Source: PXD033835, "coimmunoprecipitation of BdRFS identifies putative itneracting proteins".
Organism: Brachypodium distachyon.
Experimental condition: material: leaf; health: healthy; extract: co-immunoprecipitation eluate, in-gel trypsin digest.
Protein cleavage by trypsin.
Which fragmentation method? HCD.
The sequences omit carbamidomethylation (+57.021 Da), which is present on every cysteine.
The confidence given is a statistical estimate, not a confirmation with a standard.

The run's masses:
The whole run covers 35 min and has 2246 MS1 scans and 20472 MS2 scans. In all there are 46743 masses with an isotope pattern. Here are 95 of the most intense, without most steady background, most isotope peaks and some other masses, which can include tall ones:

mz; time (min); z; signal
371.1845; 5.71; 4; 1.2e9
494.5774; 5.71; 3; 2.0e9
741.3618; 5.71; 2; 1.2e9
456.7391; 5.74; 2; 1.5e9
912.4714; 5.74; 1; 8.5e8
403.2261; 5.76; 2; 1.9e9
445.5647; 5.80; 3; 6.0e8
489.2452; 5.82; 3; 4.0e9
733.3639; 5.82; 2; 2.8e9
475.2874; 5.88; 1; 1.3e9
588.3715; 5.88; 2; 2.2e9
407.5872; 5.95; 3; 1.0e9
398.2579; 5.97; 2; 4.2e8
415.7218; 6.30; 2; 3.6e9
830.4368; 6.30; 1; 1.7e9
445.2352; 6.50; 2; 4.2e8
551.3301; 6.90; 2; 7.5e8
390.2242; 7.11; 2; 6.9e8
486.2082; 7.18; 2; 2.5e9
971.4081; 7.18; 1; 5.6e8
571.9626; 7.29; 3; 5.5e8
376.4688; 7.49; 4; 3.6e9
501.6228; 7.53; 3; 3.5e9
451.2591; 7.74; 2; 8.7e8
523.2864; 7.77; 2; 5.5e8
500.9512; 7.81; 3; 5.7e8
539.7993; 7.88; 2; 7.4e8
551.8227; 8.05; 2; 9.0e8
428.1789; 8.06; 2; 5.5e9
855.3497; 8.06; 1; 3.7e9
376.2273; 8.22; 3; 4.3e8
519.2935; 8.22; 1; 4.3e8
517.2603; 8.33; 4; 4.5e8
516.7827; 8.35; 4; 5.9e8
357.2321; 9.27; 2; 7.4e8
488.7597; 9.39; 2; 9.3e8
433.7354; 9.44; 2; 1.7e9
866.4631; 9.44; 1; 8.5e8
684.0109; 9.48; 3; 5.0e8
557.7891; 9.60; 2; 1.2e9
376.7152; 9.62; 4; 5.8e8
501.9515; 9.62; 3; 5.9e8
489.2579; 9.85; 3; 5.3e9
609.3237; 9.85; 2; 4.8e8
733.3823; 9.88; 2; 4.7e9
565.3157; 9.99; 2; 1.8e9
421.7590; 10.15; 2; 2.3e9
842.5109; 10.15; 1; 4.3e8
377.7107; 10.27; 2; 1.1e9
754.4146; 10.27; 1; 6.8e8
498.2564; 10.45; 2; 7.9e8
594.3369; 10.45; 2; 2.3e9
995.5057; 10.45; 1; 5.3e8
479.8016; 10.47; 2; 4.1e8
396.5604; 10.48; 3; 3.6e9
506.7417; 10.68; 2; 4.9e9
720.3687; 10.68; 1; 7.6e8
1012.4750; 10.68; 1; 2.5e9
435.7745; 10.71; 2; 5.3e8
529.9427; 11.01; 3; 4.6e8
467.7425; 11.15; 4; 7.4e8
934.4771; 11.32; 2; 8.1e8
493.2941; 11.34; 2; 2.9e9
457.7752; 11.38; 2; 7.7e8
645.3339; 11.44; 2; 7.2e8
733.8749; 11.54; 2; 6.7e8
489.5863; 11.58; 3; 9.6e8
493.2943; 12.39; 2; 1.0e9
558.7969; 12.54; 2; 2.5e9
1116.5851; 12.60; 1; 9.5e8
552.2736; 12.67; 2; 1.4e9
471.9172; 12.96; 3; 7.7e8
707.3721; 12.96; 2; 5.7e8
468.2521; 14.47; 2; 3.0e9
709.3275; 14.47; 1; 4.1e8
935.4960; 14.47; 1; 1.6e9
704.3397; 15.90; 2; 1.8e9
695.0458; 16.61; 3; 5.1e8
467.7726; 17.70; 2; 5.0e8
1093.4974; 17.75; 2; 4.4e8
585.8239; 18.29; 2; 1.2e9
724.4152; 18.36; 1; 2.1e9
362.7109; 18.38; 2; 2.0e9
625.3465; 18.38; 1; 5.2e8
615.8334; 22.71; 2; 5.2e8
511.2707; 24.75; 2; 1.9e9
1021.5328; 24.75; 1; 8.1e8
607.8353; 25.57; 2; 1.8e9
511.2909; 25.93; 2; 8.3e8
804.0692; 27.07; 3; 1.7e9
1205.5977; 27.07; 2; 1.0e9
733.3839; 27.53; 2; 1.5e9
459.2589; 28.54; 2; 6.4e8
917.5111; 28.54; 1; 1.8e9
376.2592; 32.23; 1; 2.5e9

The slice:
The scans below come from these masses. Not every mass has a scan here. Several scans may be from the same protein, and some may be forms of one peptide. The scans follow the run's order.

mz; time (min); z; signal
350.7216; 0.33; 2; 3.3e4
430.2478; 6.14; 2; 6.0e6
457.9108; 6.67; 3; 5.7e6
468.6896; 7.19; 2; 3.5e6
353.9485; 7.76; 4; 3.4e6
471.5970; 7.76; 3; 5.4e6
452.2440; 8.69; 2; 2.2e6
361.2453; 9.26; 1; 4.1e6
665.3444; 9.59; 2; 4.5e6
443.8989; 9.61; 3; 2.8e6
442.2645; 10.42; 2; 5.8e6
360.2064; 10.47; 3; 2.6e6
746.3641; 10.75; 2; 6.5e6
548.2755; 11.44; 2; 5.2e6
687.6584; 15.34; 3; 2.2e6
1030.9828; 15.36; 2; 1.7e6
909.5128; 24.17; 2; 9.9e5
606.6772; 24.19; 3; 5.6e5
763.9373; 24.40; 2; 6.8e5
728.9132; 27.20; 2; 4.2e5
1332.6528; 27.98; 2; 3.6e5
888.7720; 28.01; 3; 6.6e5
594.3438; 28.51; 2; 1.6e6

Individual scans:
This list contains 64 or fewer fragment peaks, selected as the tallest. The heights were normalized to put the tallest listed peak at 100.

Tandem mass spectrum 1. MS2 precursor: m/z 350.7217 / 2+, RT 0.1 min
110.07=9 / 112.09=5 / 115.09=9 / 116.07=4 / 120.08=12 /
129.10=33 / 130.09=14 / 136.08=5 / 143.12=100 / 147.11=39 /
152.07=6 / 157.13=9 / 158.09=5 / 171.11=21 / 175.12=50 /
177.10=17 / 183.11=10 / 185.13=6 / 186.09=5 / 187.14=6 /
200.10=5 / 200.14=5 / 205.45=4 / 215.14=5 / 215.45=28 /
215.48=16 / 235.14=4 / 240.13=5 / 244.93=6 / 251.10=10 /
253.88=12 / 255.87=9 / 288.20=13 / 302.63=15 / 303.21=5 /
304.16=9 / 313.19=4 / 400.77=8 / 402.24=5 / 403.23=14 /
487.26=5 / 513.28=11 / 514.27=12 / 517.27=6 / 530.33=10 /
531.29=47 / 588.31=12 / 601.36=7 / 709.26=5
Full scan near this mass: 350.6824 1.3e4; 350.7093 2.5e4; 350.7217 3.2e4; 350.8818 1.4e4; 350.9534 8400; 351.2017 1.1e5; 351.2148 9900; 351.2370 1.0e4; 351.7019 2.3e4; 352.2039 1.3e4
Match: unassigned

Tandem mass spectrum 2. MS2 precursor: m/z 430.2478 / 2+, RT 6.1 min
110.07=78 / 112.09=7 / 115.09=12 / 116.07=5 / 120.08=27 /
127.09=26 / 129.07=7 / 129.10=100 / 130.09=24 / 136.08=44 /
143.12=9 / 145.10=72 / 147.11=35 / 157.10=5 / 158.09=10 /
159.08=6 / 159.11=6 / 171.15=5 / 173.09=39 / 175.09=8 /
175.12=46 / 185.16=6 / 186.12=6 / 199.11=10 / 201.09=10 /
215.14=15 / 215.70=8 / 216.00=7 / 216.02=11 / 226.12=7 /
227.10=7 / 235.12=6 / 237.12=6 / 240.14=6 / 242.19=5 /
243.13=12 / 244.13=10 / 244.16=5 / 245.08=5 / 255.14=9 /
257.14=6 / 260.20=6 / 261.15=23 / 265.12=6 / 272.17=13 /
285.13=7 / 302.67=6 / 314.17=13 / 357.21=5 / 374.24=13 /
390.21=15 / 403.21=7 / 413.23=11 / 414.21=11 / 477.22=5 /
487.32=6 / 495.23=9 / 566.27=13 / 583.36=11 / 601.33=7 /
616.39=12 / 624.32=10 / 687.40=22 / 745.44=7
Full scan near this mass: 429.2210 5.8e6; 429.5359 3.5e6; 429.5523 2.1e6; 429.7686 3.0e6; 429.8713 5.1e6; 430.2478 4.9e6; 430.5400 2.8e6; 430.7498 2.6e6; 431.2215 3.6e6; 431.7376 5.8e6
Match: TAAEIINK - 95%
Labelled peaks:
* 129.10 = y1-H2O
* 130.09 = y1-NH3
* 145.10 = a2
* 147.11 = y1
* 173.09 = b2
* 226.12 = b3-H2O
* 244.13 = b3
* 244.16 = y4^2+
* 261.15 = y2
* 314.17 = internal AEI
* 357.21 = y3-NH3
* 374.24 = y3
* 487.32 = y4
* 687.40 = y6

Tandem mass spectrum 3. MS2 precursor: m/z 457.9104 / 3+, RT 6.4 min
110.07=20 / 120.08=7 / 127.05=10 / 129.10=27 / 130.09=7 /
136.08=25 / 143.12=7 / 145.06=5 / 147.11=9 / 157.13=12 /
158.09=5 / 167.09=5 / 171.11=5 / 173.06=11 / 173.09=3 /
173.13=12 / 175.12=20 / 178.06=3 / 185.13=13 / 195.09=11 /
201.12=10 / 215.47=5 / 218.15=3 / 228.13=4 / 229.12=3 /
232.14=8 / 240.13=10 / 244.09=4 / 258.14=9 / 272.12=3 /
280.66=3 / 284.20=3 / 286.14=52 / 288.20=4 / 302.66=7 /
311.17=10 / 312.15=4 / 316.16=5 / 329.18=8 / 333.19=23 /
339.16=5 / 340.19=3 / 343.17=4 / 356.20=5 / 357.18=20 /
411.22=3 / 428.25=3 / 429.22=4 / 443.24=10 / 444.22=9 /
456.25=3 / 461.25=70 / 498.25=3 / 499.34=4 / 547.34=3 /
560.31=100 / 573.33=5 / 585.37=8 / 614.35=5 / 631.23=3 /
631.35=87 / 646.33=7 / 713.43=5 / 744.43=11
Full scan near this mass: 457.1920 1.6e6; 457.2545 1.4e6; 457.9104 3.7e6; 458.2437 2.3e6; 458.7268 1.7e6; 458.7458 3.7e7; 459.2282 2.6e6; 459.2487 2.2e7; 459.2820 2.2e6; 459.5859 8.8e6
Match: GHFVGHYLTAAAK - 60%
Labelled peaks:
* 110.07 = Imm-H
* 120.08 = Imm-F
* 129.10 = y1-H2O
* 130.09 = y1-NH3
* 136.08 = Imm-Y
* 147.11 = y1
* 167.09 = a2
* 195.09 = b2
* 201.12 = y2-NH3
* 218.15 = y2
* 498.25 = b5

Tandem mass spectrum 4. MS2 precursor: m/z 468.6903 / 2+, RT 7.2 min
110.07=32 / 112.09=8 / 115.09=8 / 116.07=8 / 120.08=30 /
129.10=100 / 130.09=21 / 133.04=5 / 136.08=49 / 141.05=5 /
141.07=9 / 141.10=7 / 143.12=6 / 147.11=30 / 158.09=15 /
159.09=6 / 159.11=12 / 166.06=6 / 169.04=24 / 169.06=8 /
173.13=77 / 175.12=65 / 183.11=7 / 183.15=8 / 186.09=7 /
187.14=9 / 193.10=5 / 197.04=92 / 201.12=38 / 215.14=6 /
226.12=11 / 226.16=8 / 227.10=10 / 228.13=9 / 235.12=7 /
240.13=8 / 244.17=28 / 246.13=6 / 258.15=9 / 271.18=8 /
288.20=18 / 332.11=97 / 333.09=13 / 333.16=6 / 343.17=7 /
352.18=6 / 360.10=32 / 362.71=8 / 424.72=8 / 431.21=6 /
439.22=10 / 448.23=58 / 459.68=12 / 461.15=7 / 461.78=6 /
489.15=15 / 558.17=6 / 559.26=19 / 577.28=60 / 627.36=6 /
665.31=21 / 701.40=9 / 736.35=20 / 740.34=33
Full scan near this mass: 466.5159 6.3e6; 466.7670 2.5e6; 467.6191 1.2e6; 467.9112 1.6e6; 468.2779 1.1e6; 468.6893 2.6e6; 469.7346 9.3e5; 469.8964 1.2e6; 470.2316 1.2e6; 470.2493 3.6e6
Match: no confident match

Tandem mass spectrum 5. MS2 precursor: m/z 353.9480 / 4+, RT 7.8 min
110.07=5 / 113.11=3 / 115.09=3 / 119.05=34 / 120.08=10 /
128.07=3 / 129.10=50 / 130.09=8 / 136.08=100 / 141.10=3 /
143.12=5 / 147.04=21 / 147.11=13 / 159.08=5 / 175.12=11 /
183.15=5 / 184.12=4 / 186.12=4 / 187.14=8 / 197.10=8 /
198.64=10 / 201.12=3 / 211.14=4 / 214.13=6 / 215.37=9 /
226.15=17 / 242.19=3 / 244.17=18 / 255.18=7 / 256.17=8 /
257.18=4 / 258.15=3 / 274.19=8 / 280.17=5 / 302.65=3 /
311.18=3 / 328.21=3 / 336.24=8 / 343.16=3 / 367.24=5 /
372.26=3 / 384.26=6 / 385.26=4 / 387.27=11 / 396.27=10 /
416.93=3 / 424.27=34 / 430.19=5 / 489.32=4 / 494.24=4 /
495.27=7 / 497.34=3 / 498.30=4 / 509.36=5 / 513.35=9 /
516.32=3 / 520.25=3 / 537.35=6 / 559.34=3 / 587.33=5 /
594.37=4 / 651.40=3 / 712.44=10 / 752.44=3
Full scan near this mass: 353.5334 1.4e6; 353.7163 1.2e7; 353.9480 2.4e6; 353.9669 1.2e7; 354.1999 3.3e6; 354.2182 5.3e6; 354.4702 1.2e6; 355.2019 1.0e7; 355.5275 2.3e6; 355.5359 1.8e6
Match: IKEDDIDAPLRK - 90%
Labelled peaks:
* 129.10 = y1-H2O
* 130.09 = y1-NH3
* 147.11 = y1
* 242.19 = b2
* 257.18 = y4^2+
* 513.35 = y4

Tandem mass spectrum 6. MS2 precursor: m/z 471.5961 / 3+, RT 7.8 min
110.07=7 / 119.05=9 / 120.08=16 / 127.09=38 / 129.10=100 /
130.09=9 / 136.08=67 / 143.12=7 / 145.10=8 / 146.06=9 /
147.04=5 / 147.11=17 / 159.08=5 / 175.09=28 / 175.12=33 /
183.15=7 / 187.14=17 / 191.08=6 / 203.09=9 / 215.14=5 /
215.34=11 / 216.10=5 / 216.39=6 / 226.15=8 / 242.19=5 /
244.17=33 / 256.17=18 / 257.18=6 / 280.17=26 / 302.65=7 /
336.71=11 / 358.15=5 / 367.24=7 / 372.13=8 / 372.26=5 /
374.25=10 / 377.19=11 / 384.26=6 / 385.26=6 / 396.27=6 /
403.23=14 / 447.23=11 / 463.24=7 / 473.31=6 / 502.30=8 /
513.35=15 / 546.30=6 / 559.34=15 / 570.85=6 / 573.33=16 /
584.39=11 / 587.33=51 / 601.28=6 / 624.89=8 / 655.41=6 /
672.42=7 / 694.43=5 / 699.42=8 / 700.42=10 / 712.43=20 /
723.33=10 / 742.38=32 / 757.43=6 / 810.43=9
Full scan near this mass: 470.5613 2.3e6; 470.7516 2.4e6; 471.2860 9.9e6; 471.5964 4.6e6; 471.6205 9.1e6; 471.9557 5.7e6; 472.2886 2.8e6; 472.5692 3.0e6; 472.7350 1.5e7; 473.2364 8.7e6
The same neutral mass as scan 5, in a different charge state and at about the same time. Shared peaks include that scan's b2, y1, y4 and y4^2+.
Match: IKEDDIDAPLRK - 90%
Labelled peaks:
* 129.10 = y1-H2O
* 130.09 = y1-NH3
* 147.11 = y1
* 242.19 = b2
* 257.18 = y4^2+
* 513.35 = y4
* 584.39 = y5
* 601.28 = b5
* 699.42 = y6

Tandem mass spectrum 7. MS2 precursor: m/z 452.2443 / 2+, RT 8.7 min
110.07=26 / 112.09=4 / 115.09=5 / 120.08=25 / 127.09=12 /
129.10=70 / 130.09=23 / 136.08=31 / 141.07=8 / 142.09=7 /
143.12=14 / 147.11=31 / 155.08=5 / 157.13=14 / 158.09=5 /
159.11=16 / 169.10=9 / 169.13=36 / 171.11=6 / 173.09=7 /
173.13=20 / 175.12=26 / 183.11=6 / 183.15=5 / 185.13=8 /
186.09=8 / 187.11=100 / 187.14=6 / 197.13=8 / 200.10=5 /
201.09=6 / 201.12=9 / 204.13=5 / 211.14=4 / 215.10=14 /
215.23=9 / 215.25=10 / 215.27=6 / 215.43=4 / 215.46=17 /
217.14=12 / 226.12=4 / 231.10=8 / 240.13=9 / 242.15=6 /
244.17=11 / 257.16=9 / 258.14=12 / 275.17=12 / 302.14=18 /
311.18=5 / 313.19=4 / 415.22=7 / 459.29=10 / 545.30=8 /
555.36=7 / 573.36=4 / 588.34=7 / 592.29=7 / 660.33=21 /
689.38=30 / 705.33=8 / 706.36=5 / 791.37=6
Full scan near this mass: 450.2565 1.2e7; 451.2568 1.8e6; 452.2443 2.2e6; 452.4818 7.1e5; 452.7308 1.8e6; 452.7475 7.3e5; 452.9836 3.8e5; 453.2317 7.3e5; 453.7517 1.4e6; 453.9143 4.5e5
Match: DVTEAIQK - 98%
Labelled peaks:
* 129.10 = y1-H2O
* 130.09 = y1-NH3
* 147.11 = y1
* 187.11 = a2
* 215.10 = b2
* 257.16 = y2-H2O
* 258.14 = y2-NH3
* 275.17 = y2
* 302.14 = internal TEA
* 313.19 = internal AIQ
* 415.22 = internal TEAI
* 459.29 = y4
* 588.34 = y5
* 689.38 = y6

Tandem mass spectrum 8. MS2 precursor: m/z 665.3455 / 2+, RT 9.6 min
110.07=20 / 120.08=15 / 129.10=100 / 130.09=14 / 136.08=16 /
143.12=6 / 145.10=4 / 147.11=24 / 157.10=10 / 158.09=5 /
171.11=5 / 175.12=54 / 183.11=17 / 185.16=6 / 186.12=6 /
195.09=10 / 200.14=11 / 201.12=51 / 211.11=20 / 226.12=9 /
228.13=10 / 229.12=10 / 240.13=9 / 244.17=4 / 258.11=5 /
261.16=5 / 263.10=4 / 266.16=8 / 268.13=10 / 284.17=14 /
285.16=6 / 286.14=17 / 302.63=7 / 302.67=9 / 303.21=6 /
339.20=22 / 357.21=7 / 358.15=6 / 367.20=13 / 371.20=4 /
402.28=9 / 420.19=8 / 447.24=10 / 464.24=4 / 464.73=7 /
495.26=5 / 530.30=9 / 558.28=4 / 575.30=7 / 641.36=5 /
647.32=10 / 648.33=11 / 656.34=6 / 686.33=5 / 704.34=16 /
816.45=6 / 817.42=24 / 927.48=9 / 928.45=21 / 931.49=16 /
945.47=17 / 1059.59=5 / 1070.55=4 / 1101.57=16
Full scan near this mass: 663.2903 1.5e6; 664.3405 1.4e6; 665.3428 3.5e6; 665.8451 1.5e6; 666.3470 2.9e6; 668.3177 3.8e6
Match: EVGVQLEQYHK - 99%
Labelled peaks:
* 110.07 = Imm-H
* 129.10 = y1-H2O
* 130.09 = y1-NH3
* 136.08 = Imm-Y
* 147.11 = y1
* 157.10 = internal VG
* 200.14 = internal VQ-CO
* 201.12 = a2
* 211.11 = b2-H2O
* 228.13 = internal VQ
* 229.12 = b2
* 258.11 = internal EQ
* 266.16 = y2-H2O
* 268.13 = b3-H2O
* 284.17 = y2
* 285.16 = internal GVQ
* 286.14 = b3
* 367.20 = b4-H2O
* 447.24 = y3
* 464.24 = y7-H2O^2+
* 464.73 = y7-NH3^2+
* 495.26 = b5-H2O
* 575.30 = y4
* 656.34 = p-H2O^2+
* 686.33 = y5-H2O
* 704.34 = y5
* 817.42 = y6
* 927.48 = y7-H2O
* 928.45 = y7-NH3
* 945.47 = y7
* 1101.57 = y9

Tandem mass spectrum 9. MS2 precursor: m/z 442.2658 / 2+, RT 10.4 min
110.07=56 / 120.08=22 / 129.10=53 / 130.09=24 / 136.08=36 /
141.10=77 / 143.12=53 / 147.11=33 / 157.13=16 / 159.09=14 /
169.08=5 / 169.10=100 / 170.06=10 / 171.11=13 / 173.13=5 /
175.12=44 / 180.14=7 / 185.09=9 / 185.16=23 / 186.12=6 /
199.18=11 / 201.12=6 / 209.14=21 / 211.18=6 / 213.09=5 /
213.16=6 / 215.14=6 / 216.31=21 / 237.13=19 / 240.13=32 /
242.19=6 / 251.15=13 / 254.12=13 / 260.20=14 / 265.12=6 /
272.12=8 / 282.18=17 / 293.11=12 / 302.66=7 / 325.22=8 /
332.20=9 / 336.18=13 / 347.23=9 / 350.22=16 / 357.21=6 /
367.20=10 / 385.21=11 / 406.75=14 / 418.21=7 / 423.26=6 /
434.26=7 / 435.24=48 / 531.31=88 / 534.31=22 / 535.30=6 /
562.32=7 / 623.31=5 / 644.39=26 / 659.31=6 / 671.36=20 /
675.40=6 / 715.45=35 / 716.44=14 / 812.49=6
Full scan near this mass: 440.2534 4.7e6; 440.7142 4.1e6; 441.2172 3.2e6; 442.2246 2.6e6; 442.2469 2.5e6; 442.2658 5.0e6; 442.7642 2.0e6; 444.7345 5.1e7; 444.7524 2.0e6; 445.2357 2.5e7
Match: APALPSSLK - 50% / APAIPSSLK - 50%
The I/L forms fit the peaks equally well.
Labelled peaks (best match):
* 129.10 = y1-H2O
* 130.09 = y1-NH3
* 141.10 = a2
* 147.11 = y1
* 169.10 = b2
* 240.13 = b3
* 242.19 = y2-H2O
* 254.12 = internal PSS-H2O
* 260.20 = y2
* 272.12 = internal PSS
* 282.18 = internal PAL
* 347.23 = y3
* 385.21 = internal LPSS
* 406.75 = y8^2+
* 434.26 = y4
* 531.31 = y5
* 644.39 = y6
* 715.45 = y7
* 812.49 = y8

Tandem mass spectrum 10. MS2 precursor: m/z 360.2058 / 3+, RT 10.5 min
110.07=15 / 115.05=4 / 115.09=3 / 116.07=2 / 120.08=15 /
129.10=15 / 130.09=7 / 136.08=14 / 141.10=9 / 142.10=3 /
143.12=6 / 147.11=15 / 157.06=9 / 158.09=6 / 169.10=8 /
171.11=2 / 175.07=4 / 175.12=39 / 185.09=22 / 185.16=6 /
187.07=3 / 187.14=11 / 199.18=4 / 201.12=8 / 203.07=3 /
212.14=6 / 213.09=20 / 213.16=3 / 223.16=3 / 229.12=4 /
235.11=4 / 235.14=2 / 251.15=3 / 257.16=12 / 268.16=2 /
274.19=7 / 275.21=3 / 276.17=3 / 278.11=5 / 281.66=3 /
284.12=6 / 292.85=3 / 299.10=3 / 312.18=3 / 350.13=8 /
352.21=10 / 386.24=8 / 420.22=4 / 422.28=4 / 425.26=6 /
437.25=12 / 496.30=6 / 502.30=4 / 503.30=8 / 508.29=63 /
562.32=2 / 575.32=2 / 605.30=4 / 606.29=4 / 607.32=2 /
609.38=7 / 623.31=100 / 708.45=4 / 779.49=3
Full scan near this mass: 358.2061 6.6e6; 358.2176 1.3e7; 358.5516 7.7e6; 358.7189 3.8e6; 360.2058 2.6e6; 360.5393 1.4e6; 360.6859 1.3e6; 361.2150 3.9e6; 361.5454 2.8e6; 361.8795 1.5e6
Match: SDPAVLAHLR - 99%
Labelled peaks:
* 110.07 = Imm-H
* 158.09 = y1-NH3
* 175.07 = a2
* 175.12 = y1
* 203.07 = b2
* 292.85 = y8^3+
* 425.26 = y3
* 496.30 = y4
* 609.38 = y5
* 708.45 = y6
* 779.49 = y7

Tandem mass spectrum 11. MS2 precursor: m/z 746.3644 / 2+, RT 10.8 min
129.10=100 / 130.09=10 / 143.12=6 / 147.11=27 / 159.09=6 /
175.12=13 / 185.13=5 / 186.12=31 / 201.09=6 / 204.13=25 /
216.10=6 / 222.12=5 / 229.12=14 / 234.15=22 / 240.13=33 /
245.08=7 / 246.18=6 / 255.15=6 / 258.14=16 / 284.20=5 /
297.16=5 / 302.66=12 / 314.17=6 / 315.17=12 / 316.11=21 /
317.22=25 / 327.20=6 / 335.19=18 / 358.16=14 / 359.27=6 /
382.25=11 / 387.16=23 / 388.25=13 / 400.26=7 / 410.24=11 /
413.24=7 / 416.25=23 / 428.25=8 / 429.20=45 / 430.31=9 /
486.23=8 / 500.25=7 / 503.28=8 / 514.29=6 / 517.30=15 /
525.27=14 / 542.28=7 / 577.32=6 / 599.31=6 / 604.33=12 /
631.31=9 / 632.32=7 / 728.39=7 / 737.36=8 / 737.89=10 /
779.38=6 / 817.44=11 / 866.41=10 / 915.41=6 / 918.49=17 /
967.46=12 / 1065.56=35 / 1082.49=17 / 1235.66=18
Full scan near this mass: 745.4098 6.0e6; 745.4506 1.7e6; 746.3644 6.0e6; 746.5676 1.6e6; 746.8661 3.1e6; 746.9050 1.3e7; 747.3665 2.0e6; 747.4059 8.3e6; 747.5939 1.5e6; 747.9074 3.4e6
Match: (pyro)-QIGKDTSSDELTSK - 99%
Labelled peaks:
* 129.10 = y1-H2O
* 130.09 = y1-NH3
* 147.11 = y1
* 234.15 = y2
* 335.19 = y3
* 382.25 = a4
* 410.24 = b4
* 525.27 = b5
* 577.32 = y5
* 737.36 = p-H2O^2+
* 779.38 = y7
* 866.41 = y8
* 915.41 = b9
* 967.46 = y9
* 1082.49 = y10
Probably mixed in: EKGIFTNVTSPTAK (2+), giving b2 258.14, b3 315.17, y4 416.25, b4 428.25, y5 503.28, y6 604.33, y8 817.44, y9 918.49, y10 1065.56, y12 1235.66

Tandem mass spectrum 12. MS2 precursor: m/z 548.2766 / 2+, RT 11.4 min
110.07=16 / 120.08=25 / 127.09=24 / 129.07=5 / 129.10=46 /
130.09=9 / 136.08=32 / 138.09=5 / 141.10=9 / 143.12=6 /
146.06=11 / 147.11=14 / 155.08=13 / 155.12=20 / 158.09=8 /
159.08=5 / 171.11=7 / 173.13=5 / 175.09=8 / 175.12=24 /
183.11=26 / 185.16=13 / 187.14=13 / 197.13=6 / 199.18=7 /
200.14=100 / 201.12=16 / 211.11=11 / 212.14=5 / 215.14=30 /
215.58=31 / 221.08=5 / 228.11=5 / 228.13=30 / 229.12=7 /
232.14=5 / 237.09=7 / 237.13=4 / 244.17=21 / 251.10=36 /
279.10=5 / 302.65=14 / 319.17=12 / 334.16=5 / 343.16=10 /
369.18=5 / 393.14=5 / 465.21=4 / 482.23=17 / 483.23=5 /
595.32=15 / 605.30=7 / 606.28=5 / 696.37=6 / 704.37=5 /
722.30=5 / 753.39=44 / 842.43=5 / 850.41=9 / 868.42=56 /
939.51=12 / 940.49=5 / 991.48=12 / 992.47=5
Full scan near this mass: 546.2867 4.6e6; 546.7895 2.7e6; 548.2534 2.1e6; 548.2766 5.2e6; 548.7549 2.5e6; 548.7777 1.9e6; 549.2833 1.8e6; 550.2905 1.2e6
Match: NLDGTLYSGR - 99%
Labelled peaks:
* 136.08 = Imm-Y
* 158.09 = y1-NH3
* 159.08 = internal GT
* 175.12 = y1
* 187.14 = internal TL-CO
* 197.13 = internal TL-H2O
* 200.14 = a2
* 201.12 = internal LD-CO
* 211.11 = b2-NH3
* 215.14 = internal TL
* 228.13 = b2
* 229.12 = internal LD
* 232.14 = y2
* 251.10 = internal YS
* 319.17 = y3
* 343.16 = b3
* 465.21 = y4-NH3
* 482.23 = y4
* 595.32 = y5
* 696.37 = y6
* 753.39 = y7
* 850.41 = y8-H2O
* 868.42 = y8

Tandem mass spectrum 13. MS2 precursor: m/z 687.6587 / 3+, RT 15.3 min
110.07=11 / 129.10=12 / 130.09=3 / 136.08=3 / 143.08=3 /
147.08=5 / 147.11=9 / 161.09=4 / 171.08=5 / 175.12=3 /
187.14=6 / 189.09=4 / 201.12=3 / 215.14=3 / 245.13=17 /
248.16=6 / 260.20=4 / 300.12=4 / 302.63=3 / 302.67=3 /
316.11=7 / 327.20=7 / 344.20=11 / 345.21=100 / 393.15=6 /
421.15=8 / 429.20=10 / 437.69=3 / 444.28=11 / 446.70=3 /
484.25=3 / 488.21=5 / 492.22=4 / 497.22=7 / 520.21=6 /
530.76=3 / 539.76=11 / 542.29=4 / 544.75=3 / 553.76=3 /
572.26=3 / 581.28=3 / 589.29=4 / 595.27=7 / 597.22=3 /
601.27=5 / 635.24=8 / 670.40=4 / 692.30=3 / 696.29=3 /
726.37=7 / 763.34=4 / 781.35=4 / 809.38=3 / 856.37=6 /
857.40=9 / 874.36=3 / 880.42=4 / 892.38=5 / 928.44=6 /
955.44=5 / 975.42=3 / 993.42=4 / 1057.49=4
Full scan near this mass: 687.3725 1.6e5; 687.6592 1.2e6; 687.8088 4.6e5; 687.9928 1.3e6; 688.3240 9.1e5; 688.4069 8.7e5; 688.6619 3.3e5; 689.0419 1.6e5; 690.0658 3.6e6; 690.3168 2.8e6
Match: (pyro)-QDGHVDKETIVDQEHSLAG - 99%
Labelled peaks:
* 110.07 = Imm-H
* 147.08 = y2
* 393.15 = a4
* 421.15 = b4
* 437.69 = b8-H2O^2+
* 446.70 = b8^2+
* 484.25 = y5
* 488.21 = b9-H2O^2+
* 492.22 = a5
* 497.22 = b9^2+
* 520.21 = b5
* 544.75 = b10-H2O^2+
* 553.76 = b10^2+
* 635.24 = b6
* 763.34 = b7
* 856.37 = y8
* 874.36 = b8-H2O
* 880.42 = y16-H2O^2+
* 892.38 = b8
* 955.44 = y9
* 975.42 = b9-H2O
* 993.42 = b9

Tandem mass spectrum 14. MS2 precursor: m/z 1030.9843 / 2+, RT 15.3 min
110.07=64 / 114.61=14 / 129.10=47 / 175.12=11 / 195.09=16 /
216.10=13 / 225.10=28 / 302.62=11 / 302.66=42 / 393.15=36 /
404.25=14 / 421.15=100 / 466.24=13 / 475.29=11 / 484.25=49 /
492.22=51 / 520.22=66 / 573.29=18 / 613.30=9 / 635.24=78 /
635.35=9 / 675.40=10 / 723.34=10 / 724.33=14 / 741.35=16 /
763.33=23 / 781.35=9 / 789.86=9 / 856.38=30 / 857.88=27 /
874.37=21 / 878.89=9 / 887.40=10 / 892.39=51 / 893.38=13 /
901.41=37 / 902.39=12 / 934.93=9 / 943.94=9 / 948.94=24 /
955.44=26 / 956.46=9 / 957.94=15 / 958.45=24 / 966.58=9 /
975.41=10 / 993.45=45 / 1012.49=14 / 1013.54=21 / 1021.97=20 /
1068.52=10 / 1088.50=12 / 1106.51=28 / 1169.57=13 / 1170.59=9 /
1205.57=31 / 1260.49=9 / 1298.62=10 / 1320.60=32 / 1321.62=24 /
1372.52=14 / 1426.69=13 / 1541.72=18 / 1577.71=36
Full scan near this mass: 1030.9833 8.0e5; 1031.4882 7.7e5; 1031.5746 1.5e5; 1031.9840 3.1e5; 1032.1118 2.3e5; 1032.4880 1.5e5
The same neutral mass as scan 13, at another charge and at about the same time. Shared peaks include scan 13's b4, b5, b6, b7, b8, y5, y8 and y9.
Match: (pyro)-QDGHVDKETIVDQEHSLAG - 99%
Labelled peaks:
* 110.07 = Imm-H
* 195.09 = internal GH
* 225.10 = internal HS
* 393.15 = a4
* 421.15 = b4
* 466.24 = y5-H2O
* 484.25 = y5
* 492.22 = a5
* 520.22 = b5
* 613.30 = y6
* 635.24 = b6
* 723.34 = y7-H2O
* 724.33 = y7-NH3
* 741.35 = y7
* 763.33 = b7
* 856.38 = y8
* 857.88 = b15^2+
* 874.37 = b8-H2O
* 892.39 = b8
* 901.41 = b16^2+
* 948.94 = b17-H2O^2+
* 955.44 = y9
* 957.94 = b17^2+
* 975.41 = b9-H2O
* 993.45 = b18^2+
* 1021.97 = p-H2O^2+
* 1068.52 = y10
* 1088.50 = b10-H2O
* 1106.51 = b10
* 1169.57 = y11
* 1205.57 = b11
* 1298.62 = y12
* 1320.60 = b12
* 1426.69 = y13
* 1541.72 = y14
* 1577.71 = b14

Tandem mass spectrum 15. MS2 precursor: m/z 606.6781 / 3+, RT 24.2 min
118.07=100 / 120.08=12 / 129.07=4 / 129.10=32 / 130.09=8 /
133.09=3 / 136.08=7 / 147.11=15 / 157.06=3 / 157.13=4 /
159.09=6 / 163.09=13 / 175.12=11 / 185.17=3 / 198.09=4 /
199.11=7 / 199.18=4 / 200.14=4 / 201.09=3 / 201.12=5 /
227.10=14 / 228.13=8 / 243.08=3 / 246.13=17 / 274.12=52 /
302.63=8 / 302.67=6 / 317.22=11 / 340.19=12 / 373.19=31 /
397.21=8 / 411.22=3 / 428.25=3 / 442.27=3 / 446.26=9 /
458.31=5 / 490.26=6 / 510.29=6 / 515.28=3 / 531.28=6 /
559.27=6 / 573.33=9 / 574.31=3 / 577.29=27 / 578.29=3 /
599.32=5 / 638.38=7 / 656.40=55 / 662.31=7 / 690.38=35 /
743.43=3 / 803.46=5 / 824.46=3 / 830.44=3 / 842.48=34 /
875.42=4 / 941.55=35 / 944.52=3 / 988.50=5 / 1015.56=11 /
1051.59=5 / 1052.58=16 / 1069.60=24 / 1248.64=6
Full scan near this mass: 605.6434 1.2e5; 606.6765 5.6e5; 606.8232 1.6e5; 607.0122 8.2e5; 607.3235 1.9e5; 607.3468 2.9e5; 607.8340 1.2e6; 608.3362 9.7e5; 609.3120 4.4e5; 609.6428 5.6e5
Match: AGVTLKPYNAILSSVER - 99%
Labelled peaks:
* 129.07 = b2
* 136.08 = Imm-Y
* 175.12 = y1
* 200.14 = a3
* 228.13 = b3
* 442.27 = b5
* 490.26 = y4
* 577.29 = y5
* 690.38 = y6
* 803.46 = y7
* 944.52 = b9
* 1015.56 = b10

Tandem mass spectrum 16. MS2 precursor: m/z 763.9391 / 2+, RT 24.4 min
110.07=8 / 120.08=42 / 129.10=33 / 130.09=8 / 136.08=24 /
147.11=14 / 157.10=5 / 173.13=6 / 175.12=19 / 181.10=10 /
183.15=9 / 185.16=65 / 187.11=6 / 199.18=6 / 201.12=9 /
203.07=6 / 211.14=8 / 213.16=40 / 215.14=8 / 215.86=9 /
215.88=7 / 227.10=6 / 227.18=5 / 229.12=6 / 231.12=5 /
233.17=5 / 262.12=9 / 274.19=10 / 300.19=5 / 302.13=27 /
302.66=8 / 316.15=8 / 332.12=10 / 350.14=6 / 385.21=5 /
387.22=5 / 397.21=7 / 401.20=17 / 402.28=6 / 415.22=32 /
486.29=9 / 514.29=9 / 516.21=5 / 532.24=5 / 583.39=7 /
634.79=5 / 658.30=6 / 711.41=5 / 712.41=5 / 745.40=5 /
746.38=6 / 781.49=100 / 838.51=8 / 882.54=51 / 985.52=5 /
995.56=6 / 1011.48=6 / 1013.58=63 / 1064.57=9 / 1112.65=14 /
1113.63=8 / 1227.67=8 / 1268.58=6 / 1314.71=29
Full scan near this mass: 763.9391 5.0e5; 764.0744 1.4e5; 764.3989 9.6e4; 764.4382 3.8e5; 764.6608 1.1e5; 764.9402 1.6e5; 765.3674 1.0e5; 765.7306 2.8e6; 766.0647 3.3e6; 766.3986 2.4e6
Match: VISDVMTPTPLVVR - 99%
Labelled peaks:
* 173.13 = internal IS-CO
* 175.12 = y1
* 183.15 = internal PL-CO
* 185.16 = a2
* 201.12 = internal IS
* 203.07 = internal SD
* 211.14 = internal PL
* 213.16 = b2
* 231.12 = internal VM
* 274.19 = y2
* 300.19 = b3
* 302.13 = internal SDV
* 316.15 = internal ISD
* 387.22 = a4
* 397.21 = b4-H2O
* 415.22 = b4
* 486.29 = a5
* 514.29 = b5
* 583.39 = y5
* 781.49 = y7
* 882.54 = y8
* 1013.58 = y9
* 1112.65 = y10
* 1227.67 = y11
* 1314.71 = y12

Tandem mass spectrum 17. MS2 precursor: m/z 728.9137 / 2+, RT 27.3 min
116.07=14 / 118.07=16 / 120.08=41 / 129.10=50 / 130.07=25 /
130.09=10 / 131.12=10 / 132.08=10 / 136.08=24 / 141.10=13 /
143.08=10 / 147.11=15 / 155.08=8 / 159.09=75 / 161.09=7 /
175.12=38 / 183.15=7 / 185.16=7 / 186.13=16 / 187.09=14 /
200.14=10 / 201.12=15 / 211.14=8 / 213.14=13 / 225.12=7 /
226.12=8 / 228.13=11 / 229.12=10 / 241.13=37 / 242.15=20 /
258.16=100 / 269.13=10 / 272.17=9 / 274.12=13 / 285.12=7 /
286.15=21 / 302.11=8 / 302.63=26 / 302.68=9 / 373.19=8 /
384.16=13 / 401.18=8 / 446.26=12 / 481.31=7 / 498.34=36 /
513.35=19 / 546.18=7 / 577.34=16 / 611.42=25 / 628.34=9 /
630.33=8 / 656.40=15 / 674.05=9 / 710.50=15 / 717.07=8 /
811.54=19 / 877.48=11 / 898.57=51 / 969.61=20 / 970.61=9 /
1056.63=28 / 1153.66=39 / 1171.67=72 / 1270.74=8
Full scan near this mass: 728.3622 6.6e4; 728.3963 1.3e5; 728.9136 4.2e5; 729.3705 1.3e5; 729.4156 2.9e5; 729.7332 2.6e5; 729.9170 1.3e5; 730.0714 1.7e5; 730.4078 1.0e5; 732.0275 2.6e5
Match: WVDSASTVLPIIR - 99%
Labelled peaks:
* 159.09 = Imm-W
* 175.12 = y1
* 183.15 = internal LP-CO
* 201.12 = internal TV
* 211.14 = internal LP
* 258.16 = a2
* 286.15 = b2
* 401.18 = b3
* 481.31 = y4-NH3
* 498.34 = y4
* 577.34 = y11-H2O^2+
* 611.42 = y5
* 710.50 = y6
* 811.54 = y7
* 898.57 = y8
* 969.61 = y9
* 1056.63 = y10
* 1153.66 = y11-H2O
* 1171.67 = y11
* 1270.74 = y12

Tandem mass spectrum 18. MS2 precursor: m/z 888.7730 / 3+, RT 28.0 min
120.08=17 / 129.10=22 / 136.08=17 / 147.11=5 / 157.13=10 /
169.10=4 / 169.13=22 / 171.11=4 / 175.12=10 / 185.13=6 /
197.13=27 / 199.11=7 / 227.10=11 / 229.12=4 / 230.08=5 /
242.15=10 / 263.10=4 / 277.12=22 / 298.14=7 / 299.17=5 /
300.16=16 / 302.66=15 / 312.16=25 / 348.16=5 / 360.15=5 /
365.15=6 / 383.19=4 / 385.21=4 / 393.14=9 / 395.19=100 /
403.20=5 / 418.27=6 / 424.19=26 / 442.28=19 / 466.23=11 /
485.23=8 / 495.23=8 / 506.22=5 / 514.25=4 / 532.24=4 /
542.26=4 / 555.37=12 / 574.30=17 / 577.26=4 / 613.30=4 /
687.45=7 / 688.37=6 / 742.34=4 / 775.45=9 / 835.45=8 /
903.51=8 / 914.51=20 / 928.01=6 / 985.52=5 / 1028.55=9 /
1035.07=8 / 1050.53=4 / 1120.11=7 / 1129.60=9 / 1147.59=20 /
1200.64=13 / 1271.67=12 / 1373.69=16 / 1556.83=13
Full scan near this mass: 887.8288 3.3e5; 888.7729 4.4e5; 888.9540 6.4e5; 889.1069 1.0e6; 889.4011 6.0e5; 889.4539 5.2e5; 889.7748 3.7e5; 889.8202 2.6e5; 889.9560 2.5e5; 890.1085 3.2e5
Match: AIDFVDPAYAVEPEPSQFNSNVVR - 90%
Labelled peaks:
* 120.08 = Imm-F
* 136.08 = Imm-Y
* 157.13 = a2
* 175.12 = y1
* 185.13 = b2
* 300.16 = b3
* 312.16 = internal VDP
* 383.19 = internal VDPA
* 403.20 = internal PAYA
* 574.30 = y10^2+
* 688.37 = y6
* 835.45 = y7
* 1050.53 = y9
* 1147.59 = y10
* 1373.69 = y12
Probably mixed in: ADLQGIVDGLKPGGNTNITDGLVTGLK (3+), giving y1 147.11, y4 418.27, b5 485.23, y9 903.51, y16 1556.83

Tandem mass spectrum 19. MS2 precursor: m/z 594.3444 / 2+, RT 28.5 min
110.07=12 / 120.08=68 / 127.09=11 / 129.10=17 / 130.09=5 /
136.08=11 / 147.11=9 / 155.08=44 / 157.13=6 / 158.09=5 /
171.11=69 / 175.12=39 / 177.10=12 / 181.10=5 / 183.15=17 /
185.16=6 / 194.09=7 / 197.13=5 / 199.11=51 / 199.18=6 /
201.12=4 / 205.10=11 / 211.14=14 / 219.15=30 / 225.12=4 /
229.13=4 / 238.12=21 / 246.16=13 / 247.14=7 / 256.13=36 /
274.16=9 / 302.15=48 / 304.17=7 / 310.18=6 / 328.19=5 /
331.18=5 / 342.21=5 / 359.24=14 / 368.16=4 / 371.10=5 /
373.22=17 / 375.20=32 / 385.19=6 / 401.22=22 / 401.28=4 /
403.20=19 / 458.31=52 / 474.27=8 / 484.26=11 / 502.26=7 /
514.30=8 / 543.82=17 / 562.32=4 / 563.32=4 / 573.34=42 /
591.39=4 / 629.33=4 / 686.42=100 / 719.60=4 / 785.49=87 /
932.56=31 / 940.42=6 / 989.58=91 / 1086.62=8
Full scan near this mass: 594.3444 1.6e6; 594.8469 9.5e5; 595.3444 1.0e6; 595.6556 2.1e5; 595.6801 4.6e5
Match: TPGFVLDVLAR - 99%
Labelled peaks:
* 120.08 = Imm-F
* 127.09 = internal PG-CO
* 155.08 = internal PG
* 158.09 = y1-NH3
* 171.11 = a2
* 175.12 = y1
* 177.10 = internal GF-CO
* 181.10 = b2-H2O
* 199.11 = b2
* 205.10 = internal GF
* 219.15 = internal FV-CO
* 229.13 = y2-NH3
* 238.12 = b3-H2O
* 246.16 = y2
* 247.14 = internal FV
* 256.13 = b3
* 302.15 = internal PGF
* 304.17 = internal GFV
* 328.19 = internal VLD
* 342.21 = y3-NH3
* 359.24 = y3
* 375.20 = a4
* 385.19 = b4-H2O
* 401.22 = internal PGFV
* 403.20 = b4
* 458.31 = y4
* 474.27 = a5
* 484.26 = b5-H2O
* 502.26 = b5
* 514.30 = internal PGFVL
* 543.82 = y10^2+
* 573.34 = y5
* 629.33 = internal PGFVLD
* 686.42 = y6
* 785.49 = y7
* 932.56 = y8
* 989.58 = y9
* 1086.62 = y10

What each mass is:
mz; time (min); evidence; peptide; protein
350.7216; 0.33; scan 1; unassigned; -
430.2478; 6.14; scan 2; TAAEIINK; ERBB-3 BINDING PROTEIN 1 (I1HKE1)
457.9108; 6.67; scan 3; GHFVGHYLTAAAK (uncertain); Alpha-L-arabinofuranosidase B arabinose-binding domain-containing protein (I1HYB6), if the peptide is right
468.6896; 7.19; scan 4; unassigned; -
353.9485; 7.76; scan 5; IKEDDIDAPLRK; Prolyl endopeptidase (A0A0Q3KZN1)
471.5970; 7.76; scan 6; IKEDDIDAPLRK; Prolyl endopeptidase (A0A0Q3KZN1)
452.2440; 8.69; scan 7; DVTEAIQK; ERBB-3 BINDING PROTEIN 1 (I1HKE1)
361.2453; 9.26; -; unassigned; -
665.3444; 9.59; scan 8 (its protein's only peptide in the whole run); EVGVQLEQYHK; Bis(5'-adenosyl)-triphosphatase (A0A2K2CU54) (rests on one peptide)
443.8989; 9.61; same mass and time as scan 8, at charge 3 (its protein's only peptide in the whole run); EVGVQLEQYHK; Bis(5'-adenosyl)-triphosphatase (A0A2K2CU54) (rests on one peptide)
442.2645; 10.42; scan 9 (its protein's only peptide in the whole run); APALPSSLK (I or L uncertain); Acid phosphatase (A0A0Q3RZE8) (rests on one peptide)
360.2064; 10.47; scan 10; SDPAVLAHLR; Prolyl endopeptidase (A0A0Q3KZN1)
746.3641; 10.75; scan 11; (pyro)-QIGKDTSSDELTSK; Aminopeptidase P N-terminal domain-containing protein (A0A0Q3HCZ3)
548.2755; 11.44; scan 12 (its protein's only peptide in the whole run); NLDGTLYSGR; RRM domain-containing protein (I1IDU7) (rests on one peptide)
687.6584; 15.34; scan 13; (pyro)-QDGHVDKETIVDQEHSLAG; Sigma 54 modulation/S30EA ribosomal protein C-terminal domain-containing protein (I1GKM4)
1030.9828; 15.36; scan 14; (pyro)-QDGHVDKETIVDQEHSLAG; Sigma 54 modulation/S30EA ribosomal protein C-terminal domain-containing protein (I1GKM4)
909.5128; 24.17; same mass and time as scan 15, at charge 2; AGVTLKPYNAILSSVER; Aminopeptidase P N-terminal domain-containing protein (A0A0Q3HCZ3)
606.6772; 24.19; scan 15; AGVTLKPYNAILSSVER; Aminopeptidase P N-terminal domain-containing protein (A0A0Q3HCZ3)
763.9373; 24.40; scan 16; VISDVMTPTPLVVR; CBS domain-containing protein (I1IIT2)
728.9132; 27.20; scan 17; WVDSASTVLPIIR; Carboxypeptidase (I1GRM5)
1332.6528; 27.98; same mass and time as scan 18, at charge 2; AIDFVDPAYAVEPEPSQFNSNVVR; Prolyl endopeptidase (A0A0Q3KZN1)
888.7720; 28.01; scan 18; AIDFVDPAYAVEPEPSQFNSNVVR; Prolyl endopeptidase (A0A0Q3KZN1)
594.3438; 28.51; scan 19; TPGFVLDVLAR; Aminopeptidase P N-terminal domain-containing protein (A0A0Q3HCZ3)

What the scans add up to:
- Scans 2 and 7: 2 peptides of ERBB-3 BINDING PROTEIN 1 (LOC100841634, I1HKE1). These scans cover residues 26-33 and 165-172 of its 394 residues.
- Scans 5, 6, 10 and 18: 3 peptides of Prolyl endopeptidase (LOC100840983, A0A0Q3KZN1). These scans cover residues 92-101, 129-140 and 432-455 of its 768 residues.
- Scans 11, 15 and 19: 3 peptides of Aminopeptidase P N-terminal domain-containing protein (LOC100835136, A0A0Q3HCZ3). These scans cover residues 317-333, 373-386 and 552-562 of its 717 residues.